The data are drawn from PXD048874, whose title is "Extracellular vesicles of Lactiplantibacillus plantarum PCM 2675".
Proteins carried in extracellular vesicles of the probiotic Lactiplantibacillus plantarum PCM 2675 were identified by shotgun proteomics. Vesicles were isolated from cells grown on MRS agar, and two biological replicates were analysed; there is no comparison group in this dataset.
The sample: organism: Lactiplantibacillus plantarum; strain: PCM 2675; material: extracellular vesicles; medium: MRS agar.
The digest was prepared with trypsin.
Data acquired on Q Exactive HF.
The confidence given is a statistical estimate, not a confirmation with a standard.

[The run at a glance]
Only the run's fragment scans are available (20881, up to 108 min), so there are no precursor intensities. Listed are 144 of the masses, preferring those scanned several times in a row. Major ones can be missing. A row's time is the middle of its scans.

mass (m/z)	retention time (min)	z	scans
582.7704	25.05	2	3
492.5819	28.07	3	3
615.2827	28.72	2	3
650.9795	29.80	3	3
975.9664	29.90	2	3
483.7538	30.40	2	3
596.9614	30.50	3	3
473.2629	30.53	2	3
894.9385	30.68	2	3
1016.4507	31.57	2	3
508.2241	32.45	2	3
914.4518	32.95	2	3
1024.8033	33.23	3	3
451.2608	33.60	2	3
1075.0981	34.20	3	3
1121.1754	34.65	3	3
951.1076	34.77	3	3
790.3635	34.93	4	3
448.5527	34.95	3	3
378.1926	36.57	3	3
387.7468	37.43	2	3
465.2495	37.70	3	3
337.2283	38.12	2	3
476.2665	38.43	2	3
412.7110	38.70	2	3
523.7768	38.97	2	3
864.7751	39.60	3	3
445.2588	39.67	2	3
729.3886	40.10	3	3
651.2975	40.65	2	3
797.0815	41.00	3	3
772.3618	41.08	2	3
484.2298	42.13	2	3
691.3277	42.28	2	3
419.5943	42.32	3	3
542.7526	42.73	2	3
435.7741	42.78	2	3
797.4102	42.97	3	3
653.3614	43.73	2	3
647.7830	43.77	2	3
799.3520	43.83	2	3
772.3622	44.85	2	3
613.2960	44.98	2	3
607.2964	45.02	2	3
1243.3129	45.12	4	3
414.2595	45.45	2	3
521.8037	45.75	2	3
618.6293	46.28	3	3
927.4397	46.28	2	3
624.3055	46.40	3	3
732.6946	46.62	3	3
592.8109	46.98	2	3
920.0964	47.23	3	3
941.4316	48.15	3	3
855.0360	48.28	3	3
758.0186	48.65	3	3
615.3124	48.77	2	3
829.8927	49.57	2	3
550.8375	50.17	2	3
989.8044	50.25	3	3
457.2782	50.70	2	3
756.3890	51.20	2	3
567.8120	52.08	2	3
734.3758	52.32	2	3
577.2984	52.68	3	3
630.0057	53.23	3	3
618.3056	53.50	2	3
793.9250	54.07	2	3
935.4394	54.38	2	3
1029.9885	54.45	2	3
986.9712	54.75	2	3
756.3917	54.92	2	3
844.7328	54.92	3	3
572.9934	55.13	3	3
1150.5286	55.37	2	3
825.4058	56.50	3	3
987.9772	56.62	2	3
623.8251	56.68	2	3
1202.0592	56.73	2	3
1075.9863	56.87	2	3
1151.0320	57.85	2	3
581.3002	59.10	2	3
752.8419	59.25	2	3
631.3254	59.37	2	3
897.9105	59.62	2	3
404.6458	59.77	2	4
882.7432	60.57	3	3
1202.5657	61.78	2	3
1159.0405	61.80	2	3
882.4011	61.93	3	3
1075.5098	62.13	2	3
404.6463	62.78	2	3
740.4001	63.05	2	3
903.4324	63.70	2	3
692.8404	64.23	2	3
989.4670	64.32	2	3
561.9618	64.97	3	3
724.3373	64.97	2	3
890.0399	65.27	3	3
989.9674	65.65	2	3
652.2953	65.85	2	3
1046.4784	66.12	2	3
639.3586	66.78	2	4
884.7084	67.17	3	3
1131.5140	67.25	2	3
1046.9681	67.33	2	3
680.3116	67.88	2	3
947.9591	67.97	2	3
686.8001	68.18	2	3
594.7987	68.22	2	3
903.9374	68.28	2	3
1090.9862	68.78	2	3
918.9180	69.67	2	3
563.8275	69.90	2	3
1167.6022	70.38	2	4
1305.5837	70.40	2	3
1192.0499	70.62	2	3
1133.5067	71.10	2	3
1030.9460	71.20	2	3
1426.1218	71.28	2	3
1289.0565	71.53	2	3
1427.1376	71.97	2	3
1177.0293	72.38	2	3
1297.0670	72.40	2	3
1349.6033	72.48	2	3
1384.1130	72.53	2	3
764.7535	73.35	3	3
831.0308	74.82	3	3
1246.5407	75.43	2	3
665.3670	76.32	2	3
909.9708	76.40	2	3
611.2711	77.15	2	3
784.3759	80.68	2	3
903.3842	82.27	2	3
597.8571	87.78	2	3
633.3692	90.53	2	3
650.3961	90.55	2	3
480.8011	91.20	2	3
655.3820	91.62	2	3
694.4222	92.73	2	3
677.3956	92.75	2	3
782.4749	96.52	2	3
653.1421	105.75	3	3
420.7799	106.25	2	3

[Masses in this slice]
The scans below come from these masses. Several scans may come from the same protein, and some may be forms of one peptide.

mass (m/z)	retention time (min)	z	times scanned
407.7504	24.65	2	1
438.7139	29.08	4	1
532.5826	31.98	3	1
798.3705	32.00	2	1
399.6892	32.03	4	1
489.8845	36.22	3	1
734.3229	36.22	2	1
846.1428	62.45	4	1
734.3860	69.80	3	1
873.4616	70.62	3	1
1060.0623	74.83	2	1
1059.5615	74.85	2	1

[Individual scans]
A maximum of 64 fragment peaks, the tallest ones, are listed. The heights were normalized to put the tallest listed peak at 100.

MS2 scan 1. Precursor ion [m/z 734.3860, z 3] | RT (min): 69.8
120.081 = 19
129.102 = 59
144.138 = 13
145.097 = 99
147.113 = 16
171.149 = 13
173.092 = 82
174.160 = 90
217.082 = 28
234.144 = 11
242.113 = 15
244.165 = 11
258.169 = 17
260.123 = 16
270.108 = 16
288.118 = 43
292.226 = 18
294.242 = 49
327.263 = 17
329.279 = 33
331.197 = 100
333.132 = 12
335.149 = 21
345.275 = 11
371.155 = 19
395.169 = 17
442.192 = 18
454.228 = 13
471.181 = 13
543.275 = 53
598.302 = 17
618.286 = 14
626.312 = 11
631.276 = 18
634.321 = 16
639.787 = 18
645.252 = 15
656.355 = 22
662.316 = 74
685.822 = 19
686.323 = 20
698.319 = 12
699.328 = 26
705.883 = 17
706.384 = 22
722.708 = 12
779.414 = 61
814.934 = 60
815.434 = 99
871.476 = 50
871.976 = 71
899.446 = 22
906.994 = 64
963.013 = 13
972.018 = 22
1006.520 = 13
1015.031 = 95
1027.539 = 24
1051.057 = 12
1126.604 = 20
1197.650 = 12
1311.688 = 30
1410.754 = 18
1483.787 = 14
Suggested sequence: TASEALAFVNAVKDQLPDPSK
Posterior probability: 0.99
Fragment annotation:
* 120.081 = imm(F)
* 129.102 = y1-18
* 145.097 = a2
* 147.113 = y1
* 173.092 = b2
* 217.082 = internal SE
* 234.144 = y2
* 242.113 = b3-18
* 260.123 = b3
* 270.108 = internal ASE-18
* 288.118 = internal ASE
* 331.197 = y3
* 371.155 = b4-18
* 442.192 = b5-18
* 454.228 = internal DQLP
* 543.275 = y5
* 626.312 = b7-18
* 656.355 = y6
* 705.883 = y13^2
* 706.384 = y13^2 iso1
* 779.414 = y14^2
* 814.934 = y15^2
* 815.434 = y15^2 iso1
* 871.476 = y16^2
* 871.976 = y16^2 iso1
* 899.446 = y8
* 906.994 = y17^2
* 1006.520 = y19-17^2
* 1015.031 = y19^2
* 1027.539 = y9
* 1126.604 = y10
* 1197.650 = y11
* 1311.688 = y12
* 1410.754 = y13

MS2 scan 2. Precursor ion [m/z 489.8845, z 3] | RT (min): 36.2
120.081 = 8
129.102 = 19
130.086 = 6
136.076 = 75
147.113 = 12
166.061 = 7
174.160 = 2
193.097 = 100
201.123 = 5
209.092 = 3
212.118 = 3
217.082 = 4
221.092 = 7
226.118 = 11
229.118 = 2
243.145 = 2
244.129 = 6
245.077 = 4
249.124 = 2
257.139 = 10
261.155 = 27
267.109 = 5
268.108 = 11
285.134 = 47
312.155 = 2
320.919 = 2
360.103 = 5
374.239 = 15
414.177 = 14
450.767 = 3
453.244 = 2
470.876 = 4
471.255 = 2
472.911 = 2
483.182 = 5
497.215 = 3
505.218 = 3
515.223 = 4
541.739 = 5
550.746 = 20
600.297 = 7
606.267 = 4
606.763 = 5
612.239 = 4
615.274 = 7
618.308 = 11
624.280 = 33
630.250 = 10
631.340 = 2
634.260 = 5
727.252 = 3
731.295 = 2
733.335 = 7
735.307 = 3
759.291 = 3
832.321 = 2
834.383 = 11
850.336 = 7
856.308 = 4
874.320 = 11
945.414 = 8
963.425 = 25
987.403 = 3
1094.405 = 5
Suggested sequence: GYFHETDEDINK
Posterior probability: 0.99
Fragment annotation:
* 120.081 = imm(F)
* 129.102 = y1-18
* 130.086 = y1-17
* 136.076 = imm(Y)
* 147.113 = y1
* 193.097 = a2
* 201.123 = internal DI-28
* 217.082 = internal TD
* 221.092 = b2
* 229.118 = internal DI
* 243.145 = y2-18
* 244.129 = y2-17
* 245.077 = internal DE
* 257.139 = internal FH-28
* 261.155 = y2
* 267.109 = internal HE
* 285.134 = internal FH
* 360.103 = internal DED
* 374.239 = y3
* 414.177 = internal FHE
* 470.876 = y11^3
* 471.255 = y4-18
* 483.182 = internal HETD
* 505.218 = b4
* 515.223 = internal FHET
* 541.739 = y9-18^2
* 550.746 = y9^2
* 600.297 = y5-18
* 606.267 = a5
* 615.274 = y10-18^2
* 618.308 = y5
* 624.280 = y10^2
* 634.260 = b5
* 733.335 = y6
* 735.307 = b6
* 832.321 = b7-18
* 834.383 = y7
* 850.336 = b7
* 945.414 = y8-18
* 963.425 = y8
* 1094.405 = b9

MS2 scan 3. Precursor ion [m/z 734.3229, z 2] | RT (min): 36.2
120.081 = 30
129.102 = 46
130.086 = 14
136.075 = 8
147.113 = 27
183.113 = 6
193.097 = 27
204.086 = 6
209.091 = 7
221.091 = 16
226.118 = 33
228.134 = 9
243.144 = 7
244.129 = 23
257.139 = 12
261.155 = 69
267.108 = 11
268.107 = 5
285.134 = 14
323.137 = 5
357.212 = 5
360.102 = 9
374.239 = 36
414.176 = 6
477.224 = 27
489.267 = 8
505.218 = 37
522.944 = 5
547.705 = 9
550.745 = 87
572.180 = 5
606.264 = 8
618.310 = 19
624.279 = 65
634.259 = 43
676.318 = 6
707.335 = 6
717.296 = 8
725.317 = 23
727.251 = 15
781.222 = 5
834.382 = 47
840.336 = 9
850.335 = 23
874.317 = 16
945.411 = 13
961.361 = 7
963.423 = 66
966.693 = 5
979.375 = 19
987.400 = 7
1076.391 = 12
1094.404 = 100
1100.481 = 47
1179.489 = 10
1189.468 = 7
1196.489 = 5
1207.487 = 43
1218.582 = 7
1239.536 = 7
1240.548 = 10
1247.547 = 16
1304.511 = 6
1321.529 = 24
Same neutral mass as scan 2, in a different charge state and at about the same time. The peaks in common include scan 2's y1, y2, y3, y5, y7, y8, y9^2 and y10^2.
Suggested sequence: GYFHETDEDINK
Posterior probability: 0.99
Fragment annotation:
* 120.081 = imm(F)
* 129.102 = y1-18
* 130.086 = y1-17
* 136.075 = imm(Y)
* 147.113 = y1
* 193.097 = a2
* 221.091 = b2
* 228.134 = internal IN
* 243.144 = y2-18
* 244.129 = y2-17
* 257.139 = internal FH-28
* 261.155 = y2
* 267.108 = internal HE
* 285.134 = internal FH
* 357.212 = y3-17
* 360.102 = internal DED
* 374.239 = y3
* 414.176 = internal FHE
* 477.224 = a4
* 489.267 = y4
* 505.218 = b4
* 547.705 = b9^2
* 550.745 = y9^2
* 606.264 = a5
* 618.310 = y5
* 624.279 = y10^2
* 634.259 = b5
* 717.296 = b6-18
* 725.317 = prec-18^2
* 834.382 = y7
* 850.335 = b7
* 945.411 = y8-18
* 961.361 = b8-18
* 963.423 = y8
* 979.375 = b8
* 1076.391 = b9-18
* 1094.404 = b9
* 1100.481 = y9
* 1179.489 = a10
* 1189.468 = b10-18
* 1207.487 = b10
* 1247.547 = y10
* 1304.511 = b11-17
* 1321.529 = b11

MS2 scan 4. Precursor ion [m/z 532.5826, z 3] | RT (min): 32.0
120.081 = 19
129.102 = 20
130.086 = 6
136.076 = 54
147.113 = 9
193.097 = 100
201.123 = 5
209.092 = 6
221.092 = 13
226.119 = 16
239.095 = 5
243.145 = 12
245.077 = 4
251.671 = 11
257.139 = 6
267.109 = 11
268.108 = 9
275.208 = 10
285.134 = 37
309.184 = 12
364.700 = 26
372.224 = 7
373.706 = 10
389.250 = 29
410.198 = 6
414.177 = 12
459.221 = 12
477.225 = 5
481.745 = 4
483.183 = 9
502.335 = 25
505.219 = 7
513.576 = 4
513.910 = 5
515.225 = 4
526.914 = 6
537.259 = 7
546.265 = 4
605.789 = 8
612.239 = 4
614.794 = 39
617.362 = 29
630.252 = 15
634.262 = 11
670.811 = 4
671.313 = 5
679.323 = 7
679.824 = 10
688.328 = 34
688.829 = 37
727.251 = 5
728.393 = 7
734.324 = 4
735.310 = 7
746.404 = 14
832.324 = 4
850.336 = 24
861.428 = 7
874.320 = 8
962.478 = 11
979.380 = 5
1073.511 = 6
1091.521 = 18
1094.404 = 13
Compared with scan 2, the neutral mass is about 128.09 Da heavier. Shared peaks include that scan's b2, b4, b5, b6, b7, b9 and y1. Moved by the same mass: that scan's y2 to 389.250 (y3 here), y3 to 502.335 (y4 here), y5 to 746.404 (y6 here), y6 to 861.428 (y7 here), y7 to 962.478 (y8 here).
Suggested sequence: GYFHETDEDINKK
Posterior probability: 0.99
Fragment annotation:
* 120.081 = imm(F)
* 129.102 = y1-18
* 130.086 = y1-17
* 136.076 = imm(Y)
* 147.113 = y1
* 193.097 = a2
* 221.092 = b2
* 243.145 = internal NK
* 245.077 = internal DE
* 251.671 = y4^2
* 257.139 = internal FH-28
* 267.109 = internal HE
* 275.208 = y2
* 285.134 = internal FH
* 309.184 = y5^2
* 364.700 = y6-18^2
* 372.224 = y3-17
* 373.706 = y6^2
* 389.250 = y3
* 410.198 = y10^3
* 414.177 = internal FHE
* 459.221 = y11^3
* 477.225 = a4
* 481.745 = y8^2
* 483.183 = internal HETD
* 502.335 = y4
* 505.219 = b4
* 513.576 = y12^3
* 513.910 = y12^3 iso1
* 515.225 = internal FHET
* 537.259 = y9-18^2
* 546.265 = y9^2
* 605.789 = y10-18^2
* 614.794 = y10^2
* 617.362 = y5
* 634.262 = b5
* 679.323 = y11-18^2
* 679.824 = y11-18^2 iso1
* 688.328 = y11^2
* 688.829 = y11^2 iso1
* 728.393 = y6-18
* 735.310 = b6
* 746.404 = y6
* 832.324 = b7-18
* 850.336 = b7
* 861.428 = y7
* 962.478 = y8
* 979.380 = b8
* 1073.511 = y9-18
* 1091.521 = y9
* 1094.404 = b9

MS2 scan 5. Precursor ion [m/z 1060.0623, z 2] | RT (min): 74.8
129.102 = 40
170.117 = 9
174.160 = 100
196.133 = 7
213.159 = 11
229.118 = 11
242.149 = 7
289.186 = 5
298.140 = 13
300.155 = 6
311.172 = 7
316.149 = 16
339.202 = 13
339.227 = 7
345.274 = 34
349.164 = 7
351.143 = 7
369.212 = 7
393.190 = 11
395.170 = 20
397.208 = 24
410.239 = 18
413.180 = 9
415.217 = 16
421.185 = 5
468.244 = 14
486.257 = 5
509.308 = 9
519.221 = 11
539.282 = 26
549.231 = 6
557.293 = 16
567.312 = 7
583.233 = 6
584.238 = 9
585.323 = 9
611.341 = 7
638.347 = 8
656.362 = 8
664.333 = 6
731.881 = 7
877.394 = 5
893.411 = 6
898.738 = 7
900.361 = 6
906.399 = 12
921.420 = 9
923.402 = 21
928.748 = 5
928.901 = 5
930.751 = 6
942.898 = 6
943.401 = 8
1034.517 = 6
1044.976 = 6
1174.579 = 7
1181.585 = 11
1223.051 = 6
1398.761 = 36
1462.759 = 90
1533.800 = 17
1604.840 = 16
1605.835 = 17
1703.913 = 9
Suggested sequence: VESVVAAPALFLQEM(ox)VEAAK selected as M+1
Posterior probability: 0.99
Fragment annotation:
* 129.102 = y1-18
* 229.118 = b2
* 242.149 = internal VAA
* 289.186 = y3
* 298.140 = b3-18
* 300.155 = internal VEA
* 311.172 = internal AAPA
* 316.149 = b3
* 339.202 = internal VAAP
* 397.208 = b4-18
* 415.217 = b4
* 567.312 = b6-18
* 585.323 = b6
* 638.347 = b7-18
* 656.362 = b7
* 664.333 = y6
* 731.881 = y13^2
* 921.420 = y8
* 1034.517 = y9
* 1181.585 = y10
* 1398.761 = y13-64
* 1462.759 = y13
* 1533.800 = y14
* 1604.840 = y15
* 1605.835 = y15 iso1
* 1703.913 = y16

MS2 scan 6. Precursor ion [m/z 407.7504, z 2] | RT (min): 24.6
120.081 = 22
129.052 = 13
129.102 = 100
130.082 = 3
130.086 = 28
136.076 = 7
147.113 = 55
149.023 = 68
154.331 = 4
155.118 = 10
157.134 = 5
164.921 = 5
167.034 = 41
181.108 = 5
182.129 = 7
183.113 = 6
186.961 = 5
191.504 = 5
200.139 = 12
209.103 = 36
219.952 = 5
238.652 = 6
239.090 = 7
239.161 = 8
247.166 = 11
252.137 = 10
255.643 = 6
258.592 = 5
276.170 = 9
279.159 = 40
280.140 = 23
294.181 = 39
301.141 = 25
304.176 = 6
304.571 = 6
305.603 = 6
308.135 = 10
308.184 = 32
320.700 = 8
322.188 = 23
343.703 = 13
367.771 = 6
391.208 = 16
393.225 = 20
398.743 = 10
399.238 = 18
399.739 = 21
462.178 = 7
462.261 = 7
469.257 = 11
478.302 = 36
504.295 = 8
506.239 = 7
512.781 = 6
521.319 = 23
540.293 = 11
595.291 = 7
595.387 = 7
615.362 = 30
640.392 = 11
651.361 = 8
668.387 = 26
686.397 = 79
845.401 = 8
Suggested sequence: KAHAIFK
Posterior probability: 0.99
Fragment annotation:
* 120.081 = imm(F)
* 129.102 = y1-18
* 130.086 = y1-17
* 147.113 = y1
* 181.108 = internal AH-28
* 182.129 = b2-18
* 183.113 = b2-17
* 200.139 = b2
* 209.103 = internal AH
* 276.170 = y2-18
* 280.140 = internal AHA
* 294.181 = y2
* 308.184 = y5^2
* 322.188 = internal HAI
* 343.703 = y6^2
* 391.208 = b4-17
* 393.225 = internal AHAI
* 398.743 = prec-18^2
* 399.238 = prec-17^2
* 469.257 = internal HAIF
* 478.302 = y4
* 504.295 = b5-17
* 521.319 = b5
* 615.362 = y5
* 640.392 = a6
* 651.361 = b6-17
* 668.387 = b6
* 686.397 = y6

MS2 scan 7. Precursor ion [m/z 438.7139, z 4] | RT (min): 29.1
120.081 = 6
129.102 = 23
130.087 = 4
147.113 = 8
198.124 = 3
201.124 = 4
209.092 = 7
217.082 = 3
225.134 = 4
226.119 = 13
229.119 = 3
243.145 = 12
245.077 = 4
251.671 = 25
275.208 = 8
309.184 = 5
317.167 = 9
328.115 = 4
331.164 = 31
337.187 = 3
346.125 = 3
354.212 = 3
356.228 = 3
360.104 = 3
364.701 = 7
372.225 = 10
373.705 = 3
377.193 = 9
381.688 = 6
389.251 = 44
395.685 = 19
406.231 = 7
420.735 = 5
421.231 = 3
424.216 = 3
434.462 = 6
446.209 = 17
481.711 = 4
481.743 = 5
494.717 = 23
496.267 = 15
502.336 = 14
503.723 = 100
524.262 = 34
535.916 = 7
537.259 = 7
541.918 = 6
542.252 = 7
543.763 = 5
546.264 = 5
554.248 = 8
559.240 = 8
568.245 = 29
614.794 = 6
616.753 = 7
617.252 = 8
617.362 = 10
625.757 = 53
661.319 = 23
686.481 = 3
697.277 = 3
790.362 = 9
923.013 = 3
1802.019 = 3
Against scan 4, this peptide measures about 156.10 Da heavier. The peaks in common include that scan's y4, y4^2, y5, y5^2, y6^2, y8^2, y9^2 and y10^2. Shifted by that mass: that scan's b2 to 377.193 (b3 here), b4 to 661.319 (b5 here), b5 to 790.362 (b6 here).
Suggested sequence: RGYFHETDEDINKK
Posterior probability: 0.99
Fragment annotation:
* 120.081 = imm(F)
* 129.102 = y1-18
* 130.087 = y1-17
* 147.113 = y1
* 201.124 = internal DI-28
* 217.082 = internal TD
* 229.119 = internal DI
* 243.145 = internal NK
* 245.077 = internal DE
* 251.671 = y4^2
* 275.208 = y2
* 309.184 = y5^2
* 328.115 = internal ETD-18
* 331.164 = b5^2
* 346.125 = internal ETD
* 356.228 = internal INK
* 360.104 = internal DED
* 364.701 = y6-18^2
* 372.225 = y3-17
* 373.705 = y6^2
* 377.193 = b3
* 389.251 = y3
* 395.685 = b6^2
* 434.462 = prec-17^4
* 446.209 = b7^2
* 481.743 = y8^2
* 494.717 = b8-18^2
* 496.267 = a4
* 502.336 = y4
* 503.723 = b8^2
* 524.262 = b4
* 535.916 = b13^3
* 537.259 = y9-18^2
* 546.264 = y9^2
* 559.240 = b9-18^2
* 568.245 = b9^2
* 614.794 = y10^2
* 616.753 = b10-18^2
* 617.252 = b10-18^2 iso1
* 617.362 = y5
* 625.757 = b10^2
* 661.319 = b5
* 790.362 = b6

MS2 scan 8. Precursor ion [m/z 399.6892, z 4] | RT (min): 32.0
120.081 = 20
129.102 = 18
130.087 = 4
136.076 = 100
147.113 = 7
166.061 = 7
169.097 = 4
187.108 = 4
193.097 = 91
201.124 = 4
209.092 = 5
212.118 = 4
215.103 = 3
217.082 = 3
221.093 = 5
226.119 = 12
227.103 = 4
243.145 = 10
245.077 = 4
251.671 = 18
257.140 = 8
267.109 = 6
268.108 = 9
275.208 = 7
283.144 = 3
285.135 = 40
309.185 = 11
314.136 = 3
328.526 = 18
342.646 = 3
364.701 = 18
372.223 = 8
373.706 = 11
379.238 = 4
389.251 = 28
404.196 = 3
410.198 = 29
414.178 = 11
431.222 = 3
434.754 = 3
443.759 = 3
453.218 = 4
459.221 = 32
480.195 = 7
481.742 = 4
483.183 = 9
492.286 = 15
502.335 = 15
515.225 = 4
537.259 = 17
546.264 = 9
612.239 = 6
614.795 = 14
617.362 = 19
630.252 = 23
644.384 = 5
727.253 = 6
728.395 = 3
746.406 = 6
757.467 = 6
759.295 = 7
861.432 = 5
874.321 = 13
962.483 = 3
The same neutral mass as scan 4, at another charge and at about the same time. Shared peaks include that scan's y6^2, y7, y8, y8^2, y9^2, y10^2, y10^3 and y11^3.
Suggested sequence: GYFHETDEDINKK
Posterior probability: 0.99
Fragment annotation:
* 120.081 = imm(F)
* 129.102 = y1-18
* 130.087 = y1-17
* 136.076 = imm(Y)
* 147.113 = y1
* 193.097 = a2
* 217.082 = internal TD
* 221.093 = b2
* 243.145 = internal NK
* 245.077 = internal DE
* 251.671 = y4^2
* 257.140 = internal FH-28
* 267.109 = internal HE
* 275.208 = y2
* 285.135 = internal FH
* 309.185 = y5^2
* 364.701 = y6-18^2
* 372.223 = y3-17
* 373.706 = y6^2
* 389.251 = y3
* 410.198 = y10^3
* 414.178 = internal FHE
* 431.222 = y7^2
* 459.221 = y11^3
* 481.742 = y8^2
* 483.183 = internal HETD
* 502.335 = y4
* 515.225 = internal FHET
* 537.259 = y9-18^2
* 546.264 = y9^2
* 614.795 = y10^2
* 617.362 = y5
* 728.395 = y6-18
* 746.406 = y6
* 861.432 = y7
* 962.483 = y8

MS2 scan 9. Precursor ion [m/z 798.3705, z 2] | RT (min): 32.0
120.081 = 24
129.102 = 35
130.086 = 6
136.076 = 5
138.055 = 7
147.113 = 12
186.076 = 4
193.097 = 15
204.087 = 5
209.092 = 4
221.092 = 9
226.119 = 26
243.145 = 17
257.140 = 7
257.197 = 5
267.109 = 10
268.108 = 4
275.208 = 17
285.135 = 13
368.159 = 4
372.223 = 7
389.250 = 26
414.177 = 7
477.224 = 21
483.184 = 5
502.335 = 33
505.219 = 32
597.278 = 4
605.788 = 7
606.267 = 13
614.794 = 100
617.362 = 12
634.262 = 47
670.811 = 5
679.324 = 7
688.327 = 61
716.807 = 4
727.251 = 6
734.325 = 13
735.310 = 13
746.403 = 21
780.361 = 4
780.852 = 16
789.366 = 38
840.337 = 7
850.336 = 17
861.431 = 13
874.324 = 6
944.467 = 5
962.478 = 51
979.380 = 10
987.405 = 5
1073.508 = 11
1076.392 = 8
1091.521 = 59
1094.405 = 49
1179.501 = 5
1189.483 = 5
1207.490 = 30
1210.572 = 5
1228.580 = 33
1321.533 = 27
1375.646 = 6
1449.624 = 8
Same neutral mass as scan 4, at another charge and at about the same time. The peaks in common include scan 4's y4, y5, y6, y7, y8, y9, y10^2 and y11^2.
Suggested sequence: GYFHETDEDINKK
Posterior probability: 0.99
Fragment annotation:
* 120.081 = imm(F)
* 129.102 = y1-18
* 130.086 = y1-17
* 136.076 = imm(Y)
* 147.113 = y1
* 193.097 = a2
* 221.092 = b2
* 243.145 = internal NK
* 257.140 = internal FH-28
* 257.197 = y2-18
* 267.109 = internal HE
* 275.208 = y2
* 285.135 = internal FH
* 368.159 = b3
* 372.223 = y3-17
* 389.250 = y3
* 414.177 = internal FHE
* 477.224 = a4
* 483.184 = internal HETD
* 502.335 = y4
* 505.219 = b4
* 605.788 = y10-18^2
* 606.267 = a5
* 614.794 = y10^2
* 617.362 = y5
* 634.262 = b5
* 679.324 = y11-18^2
* 688.327 = y11^2
* 716.807 = b12-17^2
* 735.310 = b6
* 746.403 = y6
* 789.366 = prec-18^2
* 850.336 = b7
* 861.431 = y7
* 944.467 = y8-18
* 962.478 = y8
* 979.380 = b8
* 1073.508 = y9-18
* 1076.392 = b9-18
* 1091.521 = y9
* 1094.405 = b9
* 1179.501 = a10
* 1189.483 = b10-18
* 1207.490 = b10
* 1210.572 = y10-18
* 1228.580 = y10
* 1321.533 = b11
* 1375.646 = y11
* 1449.624 = b12

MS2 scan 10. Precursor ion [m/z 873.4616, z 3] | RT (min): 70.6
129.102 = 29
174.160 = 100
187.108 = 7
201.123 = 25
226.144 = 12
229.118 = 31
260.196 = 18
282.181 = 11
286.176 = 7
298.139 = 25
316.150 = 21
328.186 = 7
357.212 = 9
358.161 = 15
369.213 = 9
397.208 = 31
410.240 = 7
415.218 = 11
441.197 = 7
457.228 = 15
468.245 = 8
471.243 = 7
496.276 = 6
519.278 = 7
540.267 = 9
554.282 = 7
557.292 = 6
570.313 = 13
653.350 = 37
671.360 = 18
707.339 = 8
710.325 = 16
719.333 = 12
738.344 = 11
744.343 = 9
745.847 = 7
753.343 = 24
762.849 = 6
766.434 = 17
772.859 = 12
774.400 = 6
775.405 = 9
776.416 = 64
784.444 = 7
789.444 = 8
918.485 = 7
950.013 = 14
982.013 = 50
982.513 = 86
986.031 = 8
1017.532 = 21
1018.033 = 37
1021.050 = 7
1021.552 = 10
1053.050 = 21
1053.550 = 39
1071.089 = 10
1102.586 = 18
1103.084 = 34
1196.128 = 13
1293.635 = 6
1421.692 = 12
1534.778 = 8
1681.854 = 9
Suggested sequence: VESVVAAPALFLQEM(ox)VEAAKGSDLK
Posterior probability: 0.99
Fragment annotation:
* 129.102 = y1-18
* 201.123 = a2
* 229.118 = b2
* 260.196 = y2
* 282.181 = internal PAL
* 286.176 = internal SVV
* 298.139 = b3-18
* 316.150 = b3
* 357.212 = y3-18
* 397.208 = b4-18
* 415.218 = b4
* 496.276 = b5-18
* 519.278 = y5
* 789.444 = y8
* 918.485 = y9
* 950.013 = y18-64^2
* 982.013 = y18^2
* 982.513 = y18^2 iso1
* 1017.532 = y19^2
* 1018.033 = y19^2 iso1
* 1021.050 = y20-64^2
* 1021.552 = y20-64^2 iso1
* 1053.050 = y20^2
* 1053.550 = y20^2 iso1
* 1102.586 = y21^2
* 1103.084 = y21^2 iso1
* 1293.635 = y12
* 1421.692 = y13
* 1534.778 = y14
* 1681.854 = y15

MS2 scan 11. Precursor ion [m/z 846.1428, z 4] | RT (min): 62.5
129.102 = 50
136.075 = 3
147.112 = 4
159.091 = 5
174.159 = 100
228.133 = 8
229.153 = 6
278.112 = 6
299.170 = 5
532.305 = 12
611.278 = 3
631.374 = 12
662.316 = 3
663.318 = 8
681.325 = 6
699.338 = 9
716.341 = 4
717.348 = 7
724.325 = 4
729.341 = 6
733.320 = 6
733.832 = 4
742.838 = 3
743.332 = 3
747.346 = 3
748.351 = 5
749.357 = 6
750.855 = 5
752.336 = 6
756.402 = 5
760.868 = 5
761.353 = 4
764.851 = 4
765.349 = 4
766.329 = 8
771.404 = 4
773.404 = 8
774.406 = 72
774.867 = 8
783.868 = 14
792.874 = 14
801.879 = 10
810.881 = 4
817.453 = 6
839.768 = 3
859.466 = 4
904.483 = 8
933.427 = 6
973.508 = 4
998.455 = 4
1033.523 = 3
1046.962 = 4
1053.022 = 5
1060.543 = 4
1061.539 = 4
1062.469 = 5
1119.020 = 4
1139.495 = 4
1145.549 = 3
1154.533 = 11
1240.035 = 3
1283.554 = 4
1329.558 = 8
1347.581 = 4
Suggested sequence: N(deam)GM(ox)KPIIC(cam)C(cam)GESLEQREAGEAESWVSGQIK selected as M+1
Posterior probability: 0.90
Fragment annotation:
* 129.102 = y1-18
* 147.112 = y1
* 159.091 = imm(W)
* 532.305 = y5
* 631.374 = y6
* 771.404 = b7
* 817.453 = y7
* 904.483 = y8
* 1033.523 = y9
* 1145.549 = y21^2

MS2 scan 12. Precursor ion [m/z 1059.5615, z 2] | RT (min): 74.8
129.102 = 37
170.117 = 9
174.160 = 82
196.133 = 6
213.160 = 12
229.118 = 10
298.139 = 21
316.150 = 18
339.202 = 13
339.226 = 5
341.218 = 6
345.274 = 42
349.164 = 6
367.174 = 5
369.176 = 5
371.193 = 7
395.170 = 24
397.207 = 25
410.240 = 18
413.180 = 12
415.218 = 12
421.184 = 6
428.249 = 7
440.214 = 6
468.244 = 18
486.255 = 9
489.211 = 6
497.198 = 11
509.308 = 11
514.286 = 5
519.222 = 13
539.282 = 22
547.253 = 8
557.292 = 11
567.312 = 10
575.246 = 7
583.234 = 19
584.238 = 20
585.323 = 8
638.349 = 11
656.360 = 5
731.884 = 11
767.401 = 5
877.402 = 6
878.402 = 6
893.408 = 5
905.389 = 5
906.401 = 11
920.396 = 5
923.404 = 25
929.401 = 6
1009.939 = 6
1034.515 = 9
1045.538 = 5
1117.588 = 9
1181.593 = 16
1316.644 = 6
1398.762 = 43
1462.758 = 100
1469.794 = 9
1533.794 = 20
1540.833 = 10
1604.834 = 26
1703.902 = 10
Compared with scan 10, this peptide measures about 500.25 Da lighter. Shared peaks include scan 10's b2, b3 and b4. Moved by the same mass, divided by the ion's charge: scan 10's y14 to 1034.515 (y9 here), y15 to 1181.593 (y10 here), y18^2 to 731.884 (y13^2 here), y19^2 to 767.401 (y14^2 here).
Suggested sequence: VESVVAAPALFLQEM(ox)VEAAK
Posterior probability: 0.90
Fragment annotation:
* 129.102 = y1-18
* 229.118 = b2
* 298.139 = b3-18
* 316.150 = b3
* 339.202 = internal VAAP
* 341.218 = internal VVAA
* 371.193 = internal LQE
* 397.207 = b4-18
* 415.218 = b4
* 514.286 = b5
* 567.312 = b6-18
* 585.323 = b6
* 638.349 = b7-18
* 656.360 = b7
* 731.884 = y13^2
* 767.401 = y14^2
* 1034.515 = y9
* 1117.588 = y10-64
* 1181.593 = y10
* 1398.762 = y13-64
* 1462.758 = y13
* 1469.794 = y14-64
* 1533.794 = y14
* 1540.833 = y15-64
* 1604.834 = y15
* 1703.902 = y16

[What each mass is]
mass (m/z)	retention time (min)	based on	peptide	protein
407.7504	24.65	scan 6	KAHAIFK	tpiA
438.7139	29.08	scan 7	RGYFHETDEDINKK	tpiA
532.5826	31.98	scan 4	GYFHETDEDINKK	tpiA
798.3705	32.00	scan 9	GYFHETDEDINKK	tpiA
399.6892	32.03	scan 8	GYFHETDEDINKK	tpiA
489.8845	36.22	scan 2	GYFHETDEDINK	tpiA
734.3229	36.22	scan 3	GYFHETDEDINK	tpiA
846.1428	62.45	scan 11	N(deam)GM(ox)KPIIC(cam)C(cam)GESLEQREAGEAESWVSGQIK selected as M+1	tpiA
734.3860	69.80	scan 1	TASEALAFVNAVKDQLPDPSK	tpiA
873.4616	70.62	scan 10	VESVVAAPALFLQEM(ox)VEAAKGSDLK	tpiA
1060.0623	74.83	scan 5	VESVVAAPALFLQEM(ox)VEAAK selected as M+1	tpiA
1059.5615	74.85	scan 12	VESVVAAPALFLQEM(ox)VEAAK	tpiA

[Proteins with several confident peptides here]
- Scans 1, 2, 3, 4, 5, 6, 7, 8, 9, 10, 11 and 12: 8 peptides of Triosephosphate isomerase (tpiA, Q88YH4, Lactiplantibacillus plantarum). These scans cover residues 15-60 and 99-148 of its 252 residues.